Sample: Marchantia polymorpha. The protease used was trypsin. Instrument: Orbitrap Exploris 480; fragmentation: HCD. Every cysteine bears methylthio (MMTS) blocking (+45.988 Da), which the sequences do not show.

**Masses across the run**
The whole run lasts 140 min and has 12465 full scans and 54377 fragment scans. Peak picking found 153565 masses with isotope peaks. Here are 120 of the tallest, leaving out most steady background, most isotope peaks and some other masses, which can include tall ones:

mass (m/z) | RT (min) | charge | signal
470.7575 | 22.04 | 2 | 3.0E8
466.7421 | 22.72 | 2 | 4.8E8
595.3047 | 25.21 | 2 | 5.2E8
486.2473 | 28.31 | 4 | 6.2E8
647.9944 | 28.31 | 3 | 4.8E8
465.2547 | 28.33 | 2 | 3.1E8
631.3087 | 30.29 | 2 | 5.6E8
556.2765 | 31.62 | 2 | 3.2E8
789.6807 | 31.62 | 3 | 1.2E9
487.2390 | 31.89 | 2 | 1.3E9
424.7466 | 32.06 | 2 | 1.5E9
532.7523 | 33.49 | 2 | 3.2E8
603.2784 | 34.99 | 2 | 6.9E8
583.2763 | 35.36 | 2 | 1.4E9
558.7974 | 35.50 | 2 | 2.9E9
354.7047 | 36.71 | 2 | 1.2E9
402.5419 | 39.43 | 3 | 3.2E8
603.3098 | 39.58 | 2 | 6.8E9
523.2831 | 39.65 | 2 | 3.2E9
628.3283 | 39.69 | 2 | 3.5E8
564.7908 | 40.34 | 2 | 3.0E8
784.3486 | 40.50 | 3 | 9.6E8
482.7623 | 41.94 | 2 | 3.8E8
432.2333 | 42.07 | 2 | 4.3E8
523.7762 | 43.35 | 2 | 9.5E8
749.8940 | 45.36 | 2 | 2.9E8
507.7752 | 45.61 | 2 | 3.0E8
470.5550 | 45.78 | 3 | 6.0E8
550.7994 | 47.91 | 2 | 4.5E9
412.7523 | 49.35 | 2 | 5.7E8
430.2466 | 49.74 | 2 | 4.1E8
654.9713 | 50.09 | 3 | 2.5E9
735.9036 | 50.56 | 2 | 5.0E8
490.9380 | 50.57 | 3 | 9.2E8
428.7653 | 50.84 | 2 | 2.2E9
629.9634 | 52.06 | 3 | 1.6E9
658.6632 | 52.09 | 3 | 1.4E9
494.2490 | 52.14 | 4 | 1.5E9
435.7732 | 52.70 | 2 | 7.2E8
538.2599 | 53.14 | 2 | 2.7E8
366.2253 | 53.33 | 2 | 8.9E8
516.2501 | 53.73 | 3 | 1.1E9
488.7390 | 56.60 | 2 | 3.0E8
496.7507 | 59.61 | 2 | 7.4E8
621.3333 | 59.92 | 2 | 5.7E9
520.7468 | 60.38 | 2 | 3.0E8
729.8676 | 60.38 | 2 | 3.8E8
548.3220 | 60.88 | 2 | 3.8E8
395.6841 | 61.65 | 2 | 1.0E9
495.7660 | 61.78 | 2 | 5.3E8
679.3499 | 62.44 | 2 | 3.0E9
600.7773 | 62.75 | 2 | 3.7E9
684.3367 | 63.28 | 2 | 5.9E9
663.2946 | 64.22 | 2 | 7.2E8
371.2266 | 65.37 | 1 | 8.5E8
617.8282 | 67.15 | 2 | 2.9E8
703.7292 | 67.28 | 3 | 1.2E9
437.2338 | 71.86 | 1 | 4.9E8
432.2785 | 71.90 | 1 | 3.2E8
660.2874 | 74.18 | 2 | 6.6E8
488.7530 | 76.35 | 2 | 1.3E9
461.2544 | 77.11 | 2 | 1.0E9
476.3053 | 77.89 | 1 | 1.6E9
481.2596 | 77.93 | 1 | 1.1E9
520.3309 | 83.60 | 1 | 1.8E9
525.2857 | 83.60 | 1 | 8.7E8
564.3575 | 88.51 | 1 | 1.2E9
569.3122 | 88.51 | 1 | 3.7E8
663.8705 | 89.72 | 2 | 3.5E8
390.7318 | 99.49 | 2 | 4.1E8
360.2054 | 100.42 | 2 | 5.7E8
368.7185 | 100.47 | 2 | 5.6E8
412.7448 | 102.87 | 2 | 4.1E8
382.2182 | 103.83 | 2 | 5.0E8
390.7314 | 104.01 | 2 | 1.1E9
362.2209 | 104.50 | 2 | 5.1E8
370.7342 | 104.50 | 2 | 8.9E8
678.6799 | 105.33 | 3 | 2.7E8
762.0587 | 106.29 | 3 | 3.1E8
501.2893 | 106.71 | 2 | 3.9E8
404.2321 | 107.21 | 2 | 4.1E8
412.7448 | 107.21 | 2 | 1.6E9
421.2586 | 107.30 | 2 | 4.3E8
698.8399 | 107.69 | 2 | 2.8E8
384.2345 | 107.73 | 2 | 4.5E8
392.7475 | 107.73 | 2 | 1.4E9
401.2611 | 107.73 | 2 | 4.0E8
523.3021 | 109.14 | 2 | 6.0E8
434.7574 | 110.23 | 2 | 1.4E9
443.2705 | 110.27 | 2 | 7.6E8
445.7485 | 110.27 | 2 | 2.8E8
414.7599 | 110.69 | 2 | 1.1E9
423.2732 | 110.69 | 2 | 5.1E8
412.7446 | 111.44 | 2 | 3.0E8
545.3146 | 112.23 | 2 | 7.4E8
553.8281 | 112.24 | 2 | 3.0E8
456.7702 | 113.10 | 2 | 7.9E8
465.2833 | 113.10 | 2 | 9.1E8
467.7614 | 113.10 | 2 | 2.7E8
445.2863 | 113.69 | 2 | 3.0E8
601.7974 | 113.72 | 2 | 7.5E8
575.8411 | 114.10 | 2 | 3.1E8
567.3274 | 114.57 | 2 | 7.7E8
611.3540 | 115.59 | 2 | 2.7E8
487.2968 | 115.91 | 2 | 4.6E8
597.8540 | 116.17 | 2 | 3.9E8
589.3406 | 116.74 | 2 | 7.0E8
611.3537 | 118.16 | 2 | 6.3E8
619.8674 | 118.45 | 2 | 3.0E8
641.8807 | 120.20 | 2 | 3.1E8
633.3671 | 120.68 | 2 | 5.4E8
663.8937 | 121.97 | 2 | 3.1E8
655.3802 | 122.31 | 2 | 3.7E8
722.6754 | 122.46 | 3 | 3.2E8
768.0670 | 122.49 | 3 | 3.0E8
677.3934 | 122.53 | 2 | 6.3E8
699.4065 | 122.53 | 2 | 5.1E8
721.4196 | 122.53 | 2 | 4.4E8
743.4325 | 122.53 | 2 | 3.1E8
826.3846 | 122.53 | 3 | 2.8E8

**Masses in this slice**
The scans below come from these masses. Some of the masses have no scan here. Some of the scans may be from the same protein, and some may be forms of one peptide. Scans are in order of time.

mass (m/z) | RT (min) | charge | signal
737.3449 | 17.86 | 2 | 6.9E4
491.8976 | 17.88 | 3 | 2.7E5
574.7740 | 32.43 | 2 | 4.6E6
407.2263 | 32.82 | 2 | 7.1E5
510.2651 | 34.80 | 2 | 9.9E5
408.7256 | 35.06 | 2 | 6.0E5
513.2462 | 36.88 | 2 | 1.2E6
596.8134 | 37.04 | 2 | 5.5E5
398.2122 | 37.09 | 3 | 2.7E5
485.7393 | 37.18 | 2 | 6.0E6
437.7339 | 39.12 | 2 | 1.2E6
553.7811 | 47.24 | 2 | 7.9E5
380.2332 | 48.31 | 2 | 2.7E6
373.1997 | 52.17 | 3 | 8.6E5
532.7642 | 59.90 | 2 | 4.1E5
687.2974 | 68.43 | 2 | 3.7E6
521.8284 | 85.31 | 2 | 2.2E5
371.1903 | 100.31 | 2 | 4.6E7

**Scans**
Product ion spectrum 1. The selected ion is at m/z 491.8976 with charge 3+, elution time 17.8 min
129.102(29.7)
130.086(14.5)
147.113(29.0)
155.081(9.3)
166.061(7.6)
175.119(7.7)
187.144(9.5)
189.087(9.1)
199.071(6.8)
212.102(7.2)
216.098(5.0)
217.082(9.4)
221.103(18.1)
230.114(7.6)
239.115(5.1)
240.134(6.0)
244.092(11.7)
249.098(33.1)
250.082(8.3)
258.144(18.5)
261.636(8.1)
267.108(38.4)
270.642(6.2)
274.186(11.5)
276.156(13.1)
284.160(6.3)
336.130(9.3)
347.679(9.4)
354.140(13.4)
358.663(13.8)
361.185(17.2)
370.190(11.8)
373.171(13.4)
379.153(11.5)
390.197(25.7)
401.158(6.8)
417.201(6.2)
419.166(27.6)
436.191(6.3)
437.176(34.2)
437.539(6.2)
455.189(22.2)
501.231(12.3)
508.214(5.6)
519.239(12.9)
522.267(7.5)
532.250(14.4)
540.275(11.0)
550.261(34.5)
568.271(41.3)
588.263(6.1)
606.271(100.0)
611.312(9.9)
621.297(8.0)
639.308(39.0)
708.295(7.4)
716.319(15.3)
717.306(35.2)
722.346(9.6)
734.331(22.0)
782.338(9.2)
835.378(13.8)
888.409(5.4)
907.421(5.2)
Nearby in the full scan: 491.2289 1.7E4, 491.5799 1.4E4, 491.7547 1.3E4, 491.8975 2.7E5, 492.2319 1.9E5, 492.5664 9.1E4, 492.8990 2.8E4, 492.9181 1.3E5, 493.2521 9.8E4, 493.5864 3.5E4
Candidates:
* EHSTLATQSENEK (confident)
Source protein: ZZ-type domain-containing protein (AXG93_4368s2420, A0A176VZR7)
Matched peaks:
147.113,y1 +K
276.156,y2 +E
390.197,y3 +N
519.239,y4 +E
606.271,y5 +S
734.331,y6 +Q
835.378,y7 +T
267.108,b2 +EH
354.140,b3 +S
455.189,b4 +T
568.271,b5 +L
639.308,b6 +A
129.102,y1-H2O
130.086,y1-NH3
258.144,y2-H2O
373.171,y3-NH3
501.231,y4-H2O
588.263,y5-H2O
716.319,y6-H2O
717.306,y6-NH3
358.663,y6-H2O++
888.409,y8-H2O
249.098,b2-H2O
336.130,b3-H2O
437.176,b4-H2O
550.261,b5-H2O
621.297,b6-H2O
722.346,b7-H2O
239.115,a2
540.275,a5
611.312,a6
189.087,int ST
199.071,int SE-H2O
212.102,int TQ-H2O
216.098,int QS
217.082,int SE
230.114,int TQ
244.092,int EN

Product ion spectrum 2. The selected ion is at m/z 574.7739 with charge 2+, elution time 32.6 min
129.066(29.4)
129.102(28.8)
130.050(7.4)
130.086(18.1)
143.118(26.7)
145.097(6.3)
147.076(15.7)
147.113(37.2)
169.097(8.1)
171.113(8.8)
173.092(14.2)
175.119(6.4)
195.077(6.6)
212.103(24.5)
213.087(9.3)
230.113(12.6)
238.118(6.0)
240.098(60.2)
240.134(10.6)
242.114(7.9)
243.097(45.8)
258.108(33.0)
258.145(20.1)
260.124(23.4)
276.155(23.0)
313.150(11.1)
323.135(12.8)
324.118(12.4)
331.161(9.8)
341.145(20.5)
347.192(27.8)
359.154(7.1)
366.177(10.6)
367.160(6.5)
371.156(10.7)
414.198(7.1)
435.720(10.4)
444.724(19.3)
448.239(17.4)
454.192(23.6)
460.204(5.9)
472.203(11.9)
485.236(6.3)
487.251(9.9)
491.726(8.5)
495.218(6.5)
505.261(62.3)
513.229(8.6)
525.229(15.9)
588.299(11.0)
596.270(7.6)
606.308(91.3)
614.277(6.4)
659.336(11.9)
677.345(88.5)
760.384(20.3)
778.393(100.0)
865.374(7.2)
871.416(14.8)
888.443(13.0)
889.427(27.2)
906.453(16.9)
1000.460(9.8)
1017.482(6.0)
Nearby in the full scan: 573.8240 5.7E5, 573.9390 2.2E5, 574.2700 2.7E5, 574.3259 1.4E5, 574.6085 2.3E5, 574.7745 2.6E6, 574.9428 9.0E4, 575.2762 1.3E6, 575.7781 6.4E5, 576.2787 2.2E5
Candidates:
* [Acetyl]-AEQTATGTAEK (confident)
Source protein: CASP-like protein (Mp_3g19380, A0AAF6B2J2)
Matched peaks:
147.113,y1 +K
276.155,y2 +E
347.192,y3 +A
448.239,y4 +T
505.261,y5 +G
606.308,y6 +T
677.345,y7 +A
778.393,y8 +T
906.453,y9 +Q
243.097,b2 +[Acetyl]-AE
371.156,b3 +Q
472.203,b4 +T
129.102,y1-H2O
130.086,y1-NH3
258.145,y2-H2O
487.251,y5-H2O
588.299,y6-H2O
659.336,y7-H2O
760.384,y8-H2O
888.443,y9-H2O
889.427,y9-NH3
444.724,y9-H2O++
1017.482,y10-H2O
454.192,b4-H2O
525.229,b5-H2O
145.097,int TA-CO
173.092,int TA
212.103,int QT-H2O
230.113,int QT
240.098,int EQ-H2O
242.114,int TGT-H2O
258.108,int EQ
260.124,int TGT
331.161,int TATG
341.145,int EQT-H2O
359.154,int EQT

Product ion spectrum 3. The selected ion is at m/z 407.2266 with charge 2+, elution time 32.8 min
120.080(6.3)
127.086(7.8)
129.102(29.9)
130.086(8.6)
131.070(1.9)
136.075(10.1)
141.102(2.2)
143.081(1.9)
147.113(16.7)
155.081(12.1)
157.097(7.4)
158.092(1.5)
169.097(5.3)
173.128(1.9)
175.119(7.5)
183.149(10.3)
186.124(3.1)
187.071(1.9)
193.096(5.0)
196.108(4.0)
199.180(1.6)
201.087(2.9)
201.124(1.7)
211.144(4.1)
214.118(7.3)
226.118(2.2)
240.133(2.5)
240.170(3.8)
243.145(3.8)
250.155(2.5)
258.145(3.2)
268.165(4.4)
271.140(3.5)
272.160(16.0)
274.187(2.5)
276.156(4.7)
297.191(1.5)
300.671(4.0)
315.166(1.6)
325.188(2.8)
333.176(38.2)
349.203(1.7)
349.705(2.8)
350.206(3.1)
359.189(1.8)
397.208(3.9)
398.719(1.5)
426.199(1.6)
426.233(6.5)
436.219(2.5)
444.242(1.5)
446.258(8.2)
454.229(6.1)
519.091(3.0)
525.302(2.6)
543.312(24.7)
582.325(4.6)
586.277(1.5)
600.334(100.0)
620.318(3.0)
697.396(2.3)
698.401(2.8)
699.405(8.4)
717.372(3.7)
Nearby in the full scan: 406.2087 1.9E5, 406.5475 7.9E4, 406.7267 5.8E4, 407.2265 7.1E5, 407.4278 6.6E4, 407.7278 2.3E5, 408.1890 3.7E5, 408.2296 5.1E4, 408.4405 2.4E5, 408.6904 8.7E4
Candidates:
* GGVGPIGEK (confident)
Source protein: Gelsolin-like domain-containing protein (Mp_7g09750, A0AAF6BXV9)
Matched peaks:
147.113,y1 +K
276.156,y2 +E
333.176,y3 +G
446.258,y4 +I
543.312,y5 +P
272.160,y5++
600.334,y6 +G
300.671,y6++
699.405,y7 +V
350.206,y7++
214.118,b3 +GGV
271.140,b4 +G
129.102,y1-H2O
130.086,y1-NH3
258.145,y2-H2O
315.166,y3-H2O
525.302,y5-H2O
582.325,y6-H2O
196.108,b3-H2O
186.124,a3
243.145,a4
127.086,int GP-CO
155.081,int GP
157.097,int GV
183.149,int PI-CO
187.071,int GE
211.144,int PI
268.165,int GPI
325.188,int GPIG
397.208,int PIGE

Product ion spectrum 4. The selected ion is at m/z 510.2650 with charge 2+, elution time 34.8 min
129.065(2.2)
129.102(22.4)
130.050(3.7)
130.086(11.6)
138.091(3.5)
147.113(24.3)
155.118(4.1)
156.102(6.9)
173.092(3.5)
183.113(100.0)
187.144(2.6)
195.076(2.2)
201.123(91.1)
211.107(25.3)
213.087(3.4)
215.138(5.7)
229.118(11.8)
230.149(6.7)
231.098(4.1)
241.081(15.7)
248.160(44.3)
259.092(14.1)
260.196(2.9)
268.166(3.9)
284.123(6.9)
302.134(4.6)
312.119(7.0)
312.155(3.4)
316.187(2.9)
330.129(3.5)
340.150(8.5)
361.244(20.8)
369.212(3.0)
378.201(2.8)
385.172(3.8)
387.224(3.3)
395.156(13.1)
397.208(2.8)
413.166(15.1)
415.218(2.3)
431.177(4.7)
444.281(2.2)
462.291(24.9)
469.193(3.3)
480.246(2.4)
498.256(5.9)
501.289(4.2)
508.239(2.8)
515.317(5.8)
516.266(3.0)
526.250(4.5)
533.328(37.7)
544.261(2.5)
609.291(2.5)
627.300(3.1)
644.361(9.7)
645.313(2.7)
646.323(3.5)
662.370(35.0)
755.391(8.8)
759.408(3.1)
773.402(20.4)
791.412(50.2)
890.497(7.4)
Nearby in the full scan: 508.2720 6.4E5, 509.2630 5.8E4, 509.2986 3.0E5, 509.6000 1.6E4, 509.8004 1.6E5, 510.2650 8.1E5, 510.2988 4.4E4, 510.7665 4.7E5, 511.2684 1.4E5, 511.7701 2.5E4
Candidates:
* EVEEATLTK (confident)
Source protein: Gelsolin-like domain-containing protein (Mp_7g09750, A0AAF6BXV9)
Matched peaks:
147.113,y1 +K
248.160,y2 +T
361.244,y3 +L
462.291,y4 +T
533.328,y5 +A
662.370,y6 +E
791.412,y7 +E
229.118,b2 +EV
129.102,y1-H2O
130.086,y1-NH3
230.149,y2-H2O
444.281,y4-H2O
515.317,y5-H2O
644.361,y6-H2O
773.402,y7-H2O
211.107,b2-H2O
340.150,b3-H2O
469.193,b4-H2O
201.123,a2
173.092,int AT
187.144,int TL-CO
215.138,int TL
231.098,int EE-CO
241.081,int EE-H2O
259.092,int EE
284.123,int EAT-H2O
302.134,int EAT
312.119,int EEA-H2O
316.187,int TLT
330.129,int EEA
387.224,int ATLT
415.218,int EATL
431.177,int EEAT

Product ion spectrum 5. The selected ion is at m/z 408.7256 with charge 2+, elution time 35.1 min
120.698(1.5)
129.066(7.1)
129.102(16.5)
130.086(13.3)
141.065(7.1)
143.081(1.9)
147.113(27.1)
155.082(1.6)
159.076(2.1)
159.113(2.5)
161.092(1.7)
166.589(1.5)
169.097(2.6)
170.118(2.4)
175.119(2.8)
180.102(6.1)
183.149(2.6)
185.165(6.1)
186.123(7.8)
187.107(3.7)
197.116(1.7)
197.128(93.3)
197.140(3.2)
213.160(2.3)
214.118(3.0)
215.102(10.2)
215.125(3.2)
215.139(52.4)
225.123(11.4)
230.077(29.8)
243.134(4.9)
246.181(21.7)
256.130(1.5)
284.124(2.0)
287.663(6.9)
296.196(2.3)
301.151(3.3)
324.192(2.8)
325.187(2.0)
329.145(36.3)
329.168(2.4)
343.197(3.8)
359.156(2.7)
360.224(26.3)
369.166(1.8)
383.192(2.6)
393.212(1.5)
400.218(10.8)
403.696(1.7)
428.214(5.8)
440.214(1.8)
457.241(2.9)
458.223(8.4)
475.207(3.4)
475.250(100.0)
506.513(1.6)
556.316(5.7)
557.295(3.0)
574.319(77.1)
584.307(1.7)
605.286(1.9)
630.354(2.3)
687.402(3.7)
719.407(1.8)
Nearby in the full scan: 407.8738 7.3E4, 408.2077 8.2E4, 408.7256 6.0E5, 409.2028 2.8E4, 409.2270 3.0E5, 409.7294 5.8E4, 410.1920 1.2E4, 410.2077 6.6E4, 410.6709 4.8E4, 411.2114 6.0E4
Candidates:
* ELVDNVK (confident)
Source protein: ZZ-type domain-containing protein (AXG93_4368s2420, A0A176VZR7)
Matched peaks:
147.113,y1 +K
246.181,y2 +V
360.224,y3 +N
475.250,y4 +D
574.319,y5 +V
287.663,y5++
687.402,y6 +L
243.134,b2 +EL
129.102,y1-H2O
130.086,y1-NH3
343.197,y3-NH3
457.241,y4-H2O
458.223,y4-NH3
557.295,y5-NH3
225.123,b2-H2O
324.192,b3-H2O
215.139,a2
185.165,int LV-CO
186.123,int NV-CO
187.107,int VD-CO
213.160,int LV
214.118,int NV
215.102,int VD
230.077,int DN
329.145,int VDN
428.214,int VDNV

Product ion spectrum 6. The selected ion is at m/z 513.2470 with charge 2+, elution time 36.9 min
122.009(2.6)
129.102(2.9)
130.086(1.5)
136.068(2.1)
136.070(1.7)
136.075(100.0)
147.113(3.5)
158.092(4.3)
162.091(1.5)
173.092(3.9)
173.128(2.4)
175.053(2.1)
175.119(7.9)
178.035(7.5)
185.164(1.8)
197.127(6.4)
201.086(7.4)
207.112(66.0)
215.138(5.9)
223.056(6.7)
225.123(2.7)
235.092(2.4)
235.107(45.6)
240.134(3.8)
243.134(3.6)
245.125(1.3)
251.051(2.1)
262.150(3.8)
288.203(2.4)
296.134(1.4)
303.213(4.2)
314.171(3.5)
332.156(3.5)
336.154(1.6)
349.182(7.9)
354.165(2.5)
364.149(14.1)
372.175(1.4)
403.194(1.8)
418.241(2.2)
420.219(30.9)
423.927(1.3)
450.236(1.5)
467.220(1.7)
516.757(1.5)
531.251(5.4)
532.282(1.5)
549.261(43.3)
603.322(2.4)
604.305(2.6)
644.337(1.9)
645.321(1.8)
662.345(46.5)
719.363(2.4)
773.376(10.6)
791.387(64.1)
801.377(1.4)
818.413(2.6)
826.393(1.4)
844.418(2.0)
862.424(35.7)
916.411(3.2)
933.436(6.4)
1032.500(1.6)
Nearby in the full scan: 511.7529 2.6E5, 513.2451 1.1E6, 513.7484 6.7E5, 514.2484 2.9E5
Candidates:
* YAELEASSR (confident)
Source protein: GB1/RHD3-type G domain-containing protein (Mp_5g01230, A0AAF6BDQ5)
Matched peaks:
175.119,y1 +R
262.150,y2 +S
349.182,y3 +S
420.219,y4 +A
549.261,y5 +E
662.345,y6 +L
791.387,y7 +E
862.424,y8 +A
235.107,b2 +YA
364.149,b3 +E
158.092,y1-NH3
245.125,y2-NH3
332.156,y3-NH3
403.194,y4-NH3
531.251,y5-H2O
644.337,y6-H2O
645.321,y6-NH3
773.376,y7-H2O
844.418,y8-H2O
207.112,a2
336.154,a3
173.092,int AE-CO
201.086,int AE
215.138,int EL-CO
225.123,int EL-H2O
243.134,int EL
314.171,int AEL
354.165,int ELE-H2O
372.175,int ELE
136.075,imm Y

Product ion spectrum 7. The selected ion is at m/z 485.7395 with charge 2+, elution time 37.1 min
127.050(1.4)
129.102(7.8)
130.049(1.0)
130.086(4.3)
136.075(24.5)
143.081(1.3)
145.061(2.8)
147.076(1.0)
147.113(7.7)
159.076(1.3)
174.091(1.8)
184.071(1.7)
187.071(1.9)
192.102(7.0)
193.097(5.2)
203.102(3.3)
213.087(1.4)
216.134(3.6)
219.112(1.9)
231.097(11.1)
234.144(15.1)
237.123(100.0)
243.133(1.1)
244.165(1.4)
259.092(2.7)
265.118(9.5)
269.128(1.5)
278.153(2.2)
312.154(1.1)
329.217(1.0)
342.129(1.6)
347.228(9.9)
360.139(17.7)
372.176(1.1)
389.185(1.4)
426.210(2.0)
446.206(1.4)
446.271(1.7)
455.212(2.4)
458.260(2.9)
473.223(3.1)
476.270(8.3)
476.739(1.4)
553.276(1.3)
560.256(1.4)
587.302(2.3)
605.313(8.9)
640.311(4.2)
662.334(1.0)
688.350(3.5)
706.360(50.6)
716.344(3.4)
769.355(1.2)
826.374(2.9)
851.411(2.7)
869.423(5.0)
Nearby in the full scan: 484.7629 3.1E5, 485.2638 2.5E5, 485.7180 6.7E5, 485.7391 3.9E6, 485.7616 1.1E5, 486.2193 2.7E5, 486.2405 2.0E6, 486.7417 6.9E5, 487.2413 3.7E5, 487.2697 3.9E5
Candidates:
* TYTEELSK (confident)
Source protein: Pescadillo homolog (AXG93_138s1080, A0A176VMK7)
Matched peaks:
147.113,y1 +K
234.144,y2 +S
347.228,y3 +L
476.270,y4 +E
605.313,y5 +E
706.360,y6 +T
869.423,y7 +Y
265.118,b2 +TY
129.102,y1-H2O
130.086,y1-NH3
216.134,y2-H2O
329.217,y3-H2O
458.260,y4-H2O
587.302,y5-H2O
688.350,y6-H2O
851.411,y7-H2O
426.210,y7-H2O++
237.123,a2
203.102,int TE-CO
213.087,int TE-H2O
231.097,int TE
243.133,int EL
259.092,int EE
342.129,int TEE-H2O
360.139,int TEE
372.176,int EEL
473.223,int TEEL
136.075,imm Y

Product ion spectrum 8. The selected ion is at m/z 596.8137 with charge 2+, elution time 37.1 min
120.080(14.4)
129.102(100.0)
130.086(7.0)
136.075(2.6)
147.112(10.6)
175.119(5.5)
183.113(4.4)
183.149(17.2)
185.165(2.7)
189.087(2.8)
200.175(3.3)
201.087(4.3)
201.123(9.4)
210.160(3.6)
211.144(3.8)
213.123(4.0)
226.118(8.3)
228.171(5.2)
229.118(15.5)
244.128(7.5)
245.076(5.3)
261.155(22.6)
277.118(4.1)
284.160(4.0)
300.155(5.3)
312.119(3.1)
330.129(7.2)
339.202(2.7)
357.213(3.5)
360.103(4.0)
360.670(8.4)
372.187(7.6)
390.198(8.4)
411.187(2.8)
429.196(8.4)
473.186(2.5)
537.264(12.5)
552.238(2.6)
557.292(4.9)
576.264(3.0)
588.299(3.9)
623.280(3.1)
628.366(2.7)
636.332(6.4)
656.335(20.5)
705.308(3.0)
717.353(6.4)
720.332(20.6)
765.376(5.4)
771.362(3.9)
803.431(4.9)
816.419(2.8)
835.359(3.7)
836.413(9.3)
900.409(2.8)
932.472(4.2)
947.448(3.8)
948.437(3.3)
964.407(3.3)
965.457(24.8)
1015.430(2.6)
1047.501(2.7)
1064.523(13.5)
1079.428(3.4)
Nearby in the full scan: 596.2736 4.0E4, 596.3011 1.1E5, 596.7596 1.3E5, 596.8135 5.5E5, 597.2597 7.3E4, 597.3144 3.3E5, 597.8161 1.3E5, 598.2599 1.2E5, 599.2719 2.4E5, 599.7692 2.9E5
Candidates:
* KVEAEVFENK (confident)
Source protein: Gelsolin-like domain-containing protein (Mp_7g09750, A0AAF6BXV9)
Matched peaks:
147.112,y1 +K
261.155,y2 +N
390.198,y3 +E
537.264,y4 +F
636.332,y5 +V
765.376,y6 +E
836.413,y7 +A
965.457,y8 +E
1064.523,y9 +V
228.171,b2 +KV
357.213,b3 +E
557.292,b5 +AE
803.431,b7 +VF
932.472,b8 +E
129.102,y1-H2O
130.086,y1-NH3
244.128,y2-NH3
372.187,y3-H2O
947.448,y8-H2O
948.437,y8-NH3
1047.501,y9-NH3
210.160,b2-H2O
211.144,b2-NH3
339.202,b3-H2O
200.175,a2
588.299,p-NH3++
300.155,int VEA
312.119,int EAE-H2O
330.129,int EAE
429.196,int VEAE
120.080,imm F

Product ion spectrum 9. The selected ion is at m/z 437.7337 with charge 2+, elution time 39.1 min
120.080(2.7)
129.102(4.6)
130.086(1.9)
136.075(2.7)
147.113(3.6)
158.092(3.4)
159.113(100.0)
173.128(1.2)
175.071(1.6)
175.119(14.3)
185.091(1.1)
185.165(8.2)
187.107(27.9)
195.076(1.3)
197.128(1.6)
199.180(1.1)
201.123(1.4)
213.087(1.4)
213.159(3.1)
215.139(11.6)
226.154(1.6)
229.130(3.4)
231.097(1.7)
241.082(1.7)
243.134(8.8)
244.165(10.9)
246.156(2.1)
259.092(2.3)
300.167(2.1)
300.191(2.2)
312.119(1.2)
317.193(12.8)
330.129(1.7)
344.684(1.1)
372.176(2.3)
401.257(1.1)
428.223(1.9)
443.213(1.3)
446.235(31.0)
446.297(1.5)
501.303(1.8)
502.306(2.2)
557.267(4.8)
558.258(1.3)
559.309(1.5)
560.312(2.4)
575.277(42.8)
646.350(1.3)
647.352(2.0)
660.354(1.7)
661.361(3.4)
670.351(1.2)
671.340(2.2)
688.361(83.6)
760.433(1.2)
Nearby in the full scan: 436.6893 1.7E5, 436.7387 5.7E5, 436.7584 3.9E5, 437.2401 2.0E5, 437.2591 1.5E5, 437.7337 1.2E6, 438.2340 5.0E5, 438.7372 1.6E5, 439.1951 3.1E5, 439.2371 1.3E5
Candidates:
* SVLEEAAR (confident)
Source protein: ZZ-type domain-containing protein (AXG93_4368s2420, A0A176VZR7)
Matched peaks:
175.119,y1 +R
246.156,y2 +A
317.193,y3 +A
446.235,y4 +E
575.277,y5 +E
688.361,y6 +L
344.684,y6++
187.107,b2 +SV
300.191,b3 +L
158.092,y1-NH3
229.130,y2-NH3
300.167,y3-NH3
428.223,y4-H2O
557.267,y5-H2O
670.351,y6-H2O
671.340,y6-NH3
159.113,a2
185.165,int VL-CO
213.159,int VL
215.139,int LE-CO
231.097,int EE-CO
241.082,int EE-H2O
243.134,int LE
259.092,int EE
312.119,int EEA-H2O
330.129,int EEA
372.176,int LEE
443.213,int LEEA

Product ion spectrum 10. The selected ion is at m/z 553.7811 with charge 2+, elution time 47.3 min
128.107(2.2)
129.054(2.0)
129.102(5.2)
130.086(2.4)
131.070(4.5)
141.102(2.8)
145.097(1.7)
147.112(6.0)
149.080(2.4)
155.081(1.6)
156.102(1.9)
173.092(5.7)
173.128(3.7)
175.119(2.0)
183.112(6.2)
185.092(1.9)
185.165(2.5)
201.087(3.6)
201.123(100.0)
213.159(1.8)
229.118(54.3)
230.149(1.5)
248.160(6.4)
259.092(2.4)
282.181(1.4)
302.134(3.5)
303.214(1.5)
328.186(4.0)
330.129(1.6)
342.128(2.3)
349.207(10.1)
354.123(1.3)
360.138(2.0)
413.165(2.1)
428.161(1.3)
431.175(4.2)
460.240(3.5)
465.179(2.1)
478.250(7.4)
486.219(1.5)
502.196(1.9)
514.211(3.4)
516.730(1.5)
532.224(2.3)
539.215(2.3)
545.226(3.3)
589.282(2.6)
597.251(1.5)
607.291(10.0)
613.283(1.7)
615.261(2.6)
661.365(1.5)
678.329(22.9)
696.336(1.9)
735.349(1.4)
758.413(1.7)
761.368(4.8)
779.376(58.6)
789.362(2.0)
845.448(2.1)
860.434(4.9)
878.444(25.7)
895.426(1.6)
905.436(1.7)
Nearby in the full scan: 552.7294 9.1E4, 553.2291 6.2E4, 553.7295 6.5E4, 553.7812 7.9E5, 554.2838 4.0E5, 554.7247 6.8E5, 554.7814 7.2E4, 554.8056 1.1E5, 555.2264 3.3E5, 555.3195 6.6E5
Candidates:
* DLVTAEETTK (confident)
Source protein: ZZ-type domain-containing protein (AXG93_4368s2420, A0A176VZR7)
Matched peaks:
147.112,y1 +K
248.160,y2 +T
349.207,y3 +T
478.250,y4 +E
607.291,y5 +E
678.329,y6 +A
779.376,y7 +T
878.444,y8 +V
229.118,b2 +DL
328.186,b3 +V
129.102,y1-H2O
130.086,y1-NH3
230.149,y2-H2O
460.240,y4-H2O
589.282,y5-H2O
761.368,y7-H2O
860.434,y8-H2O
201.123,a2
145.097,int TA-CO
155.081,int TA-H2O
173.092,int TA
185.165,int LV-CO
201.087,int AE
213.159,int LV
259.092,int EE
302.134,int TAE
330.129,int AEE
342.128,int EET-H2O
360.138,int EET
431.175,int TAEE

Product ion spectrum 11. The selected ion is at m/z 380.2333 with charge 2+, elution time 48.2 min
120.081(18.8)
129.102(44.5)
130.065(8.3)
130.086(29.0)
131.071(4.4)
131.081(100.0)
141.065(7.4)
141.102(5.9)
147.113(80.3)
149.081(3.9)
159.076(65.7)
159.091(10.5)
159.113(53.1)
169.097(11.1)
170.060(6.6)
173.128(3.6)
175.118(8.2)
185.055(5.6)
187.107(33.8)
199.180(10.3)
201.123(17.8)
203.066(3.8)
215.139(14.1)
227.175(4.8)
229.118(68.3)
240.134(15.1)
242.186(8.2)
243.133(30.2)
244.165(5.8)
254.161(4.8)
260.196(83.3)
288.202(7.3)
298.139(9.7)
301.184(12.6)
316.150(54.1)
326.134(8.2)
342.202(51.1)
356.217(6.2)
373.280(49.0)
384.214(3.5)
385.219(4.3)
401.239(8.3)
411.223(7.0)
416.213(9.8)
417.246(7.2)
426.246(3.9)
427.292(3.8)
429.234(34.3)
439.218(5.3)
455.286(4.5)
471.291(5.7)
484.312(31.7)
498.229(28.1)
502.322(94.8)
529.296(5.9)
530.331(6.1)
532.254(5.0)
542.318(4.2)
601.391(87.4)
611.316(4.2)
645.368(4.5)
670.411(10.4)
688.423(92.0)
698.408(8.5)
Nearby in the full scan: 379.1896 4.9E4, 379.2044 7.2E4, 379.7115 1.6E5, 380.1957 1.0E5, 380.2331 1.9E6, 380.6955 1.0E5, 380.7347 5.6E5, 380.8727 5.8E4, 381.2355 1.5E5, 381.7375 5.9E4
Candidates:
* ASVELLK (confident)
Source protein: Pescadillo homolog (AXG93_138s1080, A0A176VMK7)
Matched peaks:
147.113,y1 +K
260.196,y2 +L
373.280,y3 +L
502.322,y4 +E
601.391,y5 +V
688.423,y6 +S
159.076,b2 +AS
129.102,y1-H2O
130.086,y1-NH3
242.186,y2-H2O
484.312,y4-H2O
670.411,y6-H2O
141.065,b2-H2O
240.134,b3-H2O
131.081,a2
159.113,int SV-CO
169.097,int SV-H2O
187.107,int SV
199.180,int LL-CO
201.123,int VE-CO
215.139,int EL-CO
227.175,int LL
229.118,int VE
243.133,int EL
298.139,int SVE-H2O
316.150,int SVE
342.202,int VEL
356.217,int ELL
429.234,int SVEL
455.286,int VELL

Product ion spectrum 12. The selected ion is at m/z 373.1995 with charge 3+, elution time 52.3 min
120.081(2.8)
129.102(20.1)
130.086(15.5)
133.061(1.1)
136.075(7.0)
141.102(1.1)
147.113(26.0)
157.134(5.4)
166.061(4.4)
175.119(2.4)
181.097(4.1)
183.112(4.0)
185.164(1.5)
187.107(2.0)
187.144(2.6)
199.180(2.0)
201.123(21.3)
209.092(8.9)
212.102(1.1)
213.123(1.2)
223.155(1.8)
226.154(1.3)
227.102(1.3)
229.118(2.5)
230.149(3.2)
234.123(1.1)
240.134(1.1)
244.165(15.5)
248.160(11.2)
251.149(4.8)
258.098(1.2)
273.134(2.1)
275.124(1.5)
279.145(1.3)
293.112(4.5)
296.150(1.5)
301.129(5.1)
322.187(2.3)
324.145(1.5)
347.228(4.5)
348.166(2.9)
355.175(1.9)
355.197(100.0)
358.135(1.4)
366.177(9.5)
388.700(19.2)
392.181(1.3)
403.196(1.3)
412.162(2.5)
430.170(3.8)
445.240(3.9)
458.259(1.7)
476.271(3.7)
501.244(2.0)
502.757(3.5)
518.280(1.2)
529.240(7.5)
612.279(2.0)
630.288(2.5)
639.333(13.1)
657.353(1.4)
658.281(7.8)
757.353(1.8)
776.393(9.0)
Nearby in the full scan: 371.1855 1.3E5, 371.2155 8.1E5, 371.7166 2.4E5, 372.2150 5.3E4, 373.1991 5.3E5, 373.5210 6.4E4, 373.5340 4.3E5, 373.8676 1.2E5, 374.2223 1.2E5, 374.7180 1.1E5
Candidates:
* LDIHYEVTK (confident)
Source protein: LysM domain-containing protein (AXG93_3265s1020, A0A176VM98)
Matched peaks:
147.113,y1 +K
248.160,y2 +T
347.228,y3 +V
476.271,y4 +E
639.333,y5 +Y
776.393,y6 +H
388.700,y6++
445.240,y7++ +I
502.757,y8++ +D
229.118,b2 +LD
240.134,b4++ +IH
129.102,y1-H2O
130.086,y1-NH3
230.149,y2-H2O
458.259,y4-H2O
201.123,a2
366.177,int DIH
392.181,int YEV
412.162,int HYE-H2O
430.170,int HYE
529.240,int DIHY
136.075,imm Y

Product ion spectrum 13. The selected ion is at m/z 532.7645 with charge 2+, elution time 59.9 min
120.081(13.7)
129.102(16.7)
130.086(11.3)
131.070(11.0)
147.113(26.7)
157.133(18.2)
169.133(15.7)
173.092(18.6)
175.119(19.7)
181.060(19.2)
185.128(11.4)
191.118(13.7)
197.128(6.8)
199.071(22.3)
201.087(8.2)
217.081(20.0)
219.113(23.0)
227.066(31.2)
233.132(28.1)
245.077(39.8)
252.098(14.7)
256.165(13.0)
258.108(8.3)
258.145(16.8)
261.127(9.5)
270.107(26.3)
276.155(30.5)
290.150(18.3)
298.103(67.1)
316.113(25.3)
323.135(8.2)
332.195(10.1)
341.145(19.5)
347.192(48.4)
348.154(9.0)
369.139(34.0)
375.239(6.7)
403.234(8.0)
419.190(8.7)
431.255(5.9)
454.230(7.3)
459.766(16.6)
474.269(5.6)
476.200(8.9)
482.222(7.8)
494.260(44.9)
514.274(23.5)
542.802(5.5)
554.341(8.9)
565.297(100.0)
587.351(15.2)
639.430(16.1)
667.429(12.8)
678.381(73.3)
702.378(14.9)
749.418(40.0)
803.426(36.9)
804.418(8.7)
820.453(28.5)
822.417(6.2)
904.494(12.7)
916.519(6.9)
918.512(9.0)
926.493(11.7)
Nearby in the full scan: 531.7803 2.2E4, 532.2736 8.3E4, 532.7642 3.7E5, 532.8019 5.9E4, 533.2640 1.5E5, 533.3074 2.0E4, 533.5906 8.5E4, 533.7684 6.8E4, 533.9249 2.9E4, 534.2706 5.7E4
Candidates:
* EDAAIAFAEK (confident)
Source protein: ZZ-type domain-containing protein (AXG93_4368s2420, A0A176VZR7)
Matched peaks:
147.113,y1 +K
276.155,y2 +E
347.192,y3 +A
494.260,y4 +F
565.297,y5 +A
678.381,y6 +I
749.418,y7 +A
820.453,y8 +A
245.077,b2 +ED
316.113,b3 +A
129.102,y1-H2O
130.086,y1-NH3
258.145,y2-H2O
803.426,y8-NH3
227.066,b2-H2O
298.103,b3-H2O
369.139,b4-H2O
482.222,b5-H2O
217.081,a2
157.133,int AI-CO
173.092,int AE-CO
185.128,int AI
191.118,int AF-CO
201.087,int AE
219.113,int AF
256.165,int AAI
258.108,int DAA
290.150,int AFA
332.195,int IAF
348.154,int FAE
403.234,int AIAF
419.190,int AFAE
120.081,imm F

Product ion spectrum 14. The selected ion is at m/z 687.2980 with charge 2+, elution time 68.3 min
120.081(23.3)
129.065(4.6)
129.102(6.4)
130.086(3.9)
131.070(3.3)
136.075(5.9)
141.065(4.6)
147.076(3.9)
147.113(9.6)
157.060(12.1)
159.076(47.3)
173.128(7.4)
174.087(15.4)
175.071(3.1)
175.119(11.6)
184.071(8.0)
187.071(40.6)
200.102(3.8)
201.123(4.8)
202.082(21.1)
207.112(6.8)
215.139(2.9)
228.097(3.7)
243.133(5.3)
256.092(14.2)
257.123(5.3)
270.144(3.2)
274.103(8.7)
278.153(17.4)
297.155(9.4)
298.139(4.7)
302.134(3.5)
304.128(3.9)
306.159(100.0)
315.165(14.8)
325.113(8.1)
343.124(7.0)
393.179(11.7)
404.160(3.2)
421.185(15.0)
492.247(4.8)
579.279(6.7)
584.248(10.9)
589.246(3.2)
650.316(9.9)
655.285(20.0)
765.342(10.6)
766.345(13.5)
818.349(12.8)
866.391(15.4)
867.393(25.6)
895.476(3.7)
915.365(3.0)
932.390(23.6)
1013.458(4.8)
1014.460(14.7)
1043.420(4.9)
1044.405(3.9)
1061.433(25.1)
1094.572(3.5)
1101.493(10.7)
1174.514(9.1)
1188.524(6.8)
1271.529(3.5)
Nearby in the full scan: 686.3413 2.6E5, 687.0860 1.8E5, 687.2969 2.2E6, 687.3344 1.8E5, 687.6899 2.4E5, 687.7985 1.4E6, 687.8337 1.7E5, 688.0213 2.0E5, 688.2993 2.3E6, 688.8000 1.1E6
Candidates:
* DASSFTDASVDMK (confident)
Source protein: LysM domain-containing protein (AXG93_3265s1020, A0A176VM98)
Matched peaks:
147.113,y1 +K
278.153,y2 +M
393.179,y3 +D
492.247,y4 +V
579.279,y5 +S
650.316,y6 +A
765.342,y7 +D
866.391,y8 +T
1013.458,y9 +F
187.071,b2 +DA
274.103,b3 +S
129.102,y1-H2O
130.086,y1-NH3
256.092,b3-H2O
343.124,b4-H2O
159.076,a2
302.134,int SVD
120.081,imm F

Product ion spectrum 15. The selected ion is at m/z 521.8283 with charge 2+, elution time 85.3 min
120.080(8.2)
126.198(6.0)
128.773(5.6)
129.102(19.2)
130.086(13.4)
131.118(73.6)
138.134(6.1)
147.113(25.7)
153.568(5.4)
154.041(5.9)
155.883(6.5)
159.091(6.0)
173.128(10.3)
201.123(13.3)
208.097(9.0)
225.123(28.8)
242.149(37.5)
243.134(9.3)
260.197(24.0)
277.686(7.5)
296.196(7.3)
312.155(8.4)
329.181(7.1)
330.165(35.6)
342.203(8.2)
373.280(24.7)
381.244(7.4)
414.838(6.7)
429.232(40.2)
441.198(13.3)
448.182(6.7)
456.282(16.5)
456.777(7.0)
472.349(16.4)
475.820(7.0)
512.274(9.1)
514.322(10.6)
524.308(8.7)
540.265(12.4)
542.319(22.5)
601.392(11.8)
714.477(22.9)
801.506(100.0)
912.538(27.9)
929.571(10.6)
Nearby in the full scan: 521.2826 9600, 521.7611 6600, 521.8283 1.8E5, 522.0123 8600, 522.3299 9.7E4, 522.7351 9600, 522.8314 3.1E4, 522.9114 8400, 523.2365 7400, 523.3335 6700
Candidates:
* IQSLEVLLK (confident)
Source protein: ZZ-type domain-containing protein (AXG93_4368s2420, A0A176VZR7)
Matched peaks:
147.113,y1 +K
260.197,y2 +L
373.280,y3 +L
472.349,y4 +V
601.392,y5 +E
714.477,y6 +L
801.506,y7 +S
929.571,y8 +Q
242.149,b2 +IQ
329.181,b3 +S
129.102,y1-H2O
130.086,y1-NH3
912.538,y8-NH3
456.282,y8-H2O++
456.777,y8-NH3++
225.123,b2-NH3
312.155,b3-NH3
173.128,int SL-CO
201.123,int SL
243.134,int LE
330.165,int SLE
342.203,int LEV
429.232,int SLEV

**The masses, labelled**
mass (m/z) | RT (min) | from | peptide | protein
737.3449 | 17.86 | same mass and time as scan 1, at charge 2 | EHSTLATQSENEK | ZZ-type domain-containing protein (A0A176VZR7)
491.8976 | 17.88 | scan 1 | EHSTLATQSENEK | ZZ-type domain-containing protein (A0A176VZR7)
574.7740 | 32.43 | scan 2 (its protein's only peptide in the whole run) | [Acetyl]-AEQTATGTAEK | CASP-like protein (A0AAF6B2J2) (rests on one peptide)
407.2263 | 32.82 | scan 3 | GGVGPIGEK | Gelsolin-like domain-containing protein (A0AAF6BXV9)
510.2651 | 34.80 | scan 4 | EVEEATLTK | Gelsolin-like domain-containing protein (A0AAF6BXV9)
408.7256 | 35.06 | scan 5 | ELVDNVK | ZZ-type domain-containing protein (A0A176VZR7)
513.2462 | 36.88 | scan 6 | YAELEASSR | GB1/RHD3-type G domain-containing protein (A0AAF6BDQ5)
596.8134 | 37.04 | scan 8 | KVEAEVFENK | Gelsolin-like domain-containing protein (A0AAF6BXV9)
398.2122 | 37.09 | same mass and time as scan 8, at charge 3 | KVEAEVFENK | Gelsolin-like domain-containing protein (A0AAF6BXV9)
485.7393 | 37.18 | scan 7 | TYTEELSK | Pescadillo homolog (A0A176VMK7)
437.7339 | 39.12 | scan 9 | SVLEEAAR | ZZ-type domain-containing protein (A0A176VZR7)
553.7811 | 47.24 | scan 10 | DLVTAEETTK | ZZ-type domain-containing protein (A0A176VZR7)
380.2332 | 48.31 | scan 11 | ASVELLK | Pescadillo homolog (A0A176VMK7)
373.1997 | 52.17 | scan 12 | LDIHYEVTK | LysM domain-containing protein (A0A176VM98)
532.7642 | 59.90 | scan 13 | EDAAIAFAEK | ZZ-type domain-containing protein (A0A176VZR7)
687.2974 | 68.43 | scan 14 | DASSFTDASVDMK | LysM domain-containing protein (A0A176VM98)
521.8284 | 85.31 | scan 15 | IQSLEVLLK | ZZ-type domain-containing protein (A0A176VZR7)
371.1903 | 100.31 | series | probably an ethoxylated polymer, in a series with steps of C2H4O | -

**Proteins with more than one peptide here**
- Scans 1, 5, 9, 10, 13 and 15: 6 peptides of ZZ-type domain-containing protein (AXG93_4368s2420, A0A176VZR7). These scans cover residues 557-569, 584-591, 703-712, 789-795, 958-967 and 1016-1024 of its 1287 residues.
- Scans 3, 4 and 8: 3 peptides of Gelsolin-like domain-containing protein (Mp_7g09750, A0AAF6BXV9). These scans cover residues 128-137, 228-236 and 257-265 of its 343 residues.
- Scans 7 and 11: 2 peptides of Pescadillo homolog (AXG93_138s1080, A0A176VMK7). These scans cover residues 470-477 and 546-552 of its 569 residues.
- Scans 12 and 14: 2 peptides of LysM domain-containing protein (AXG93_3265s1020, A0A176VM98). These scans cover residues 52-64 and 74-82 of its 174 residues.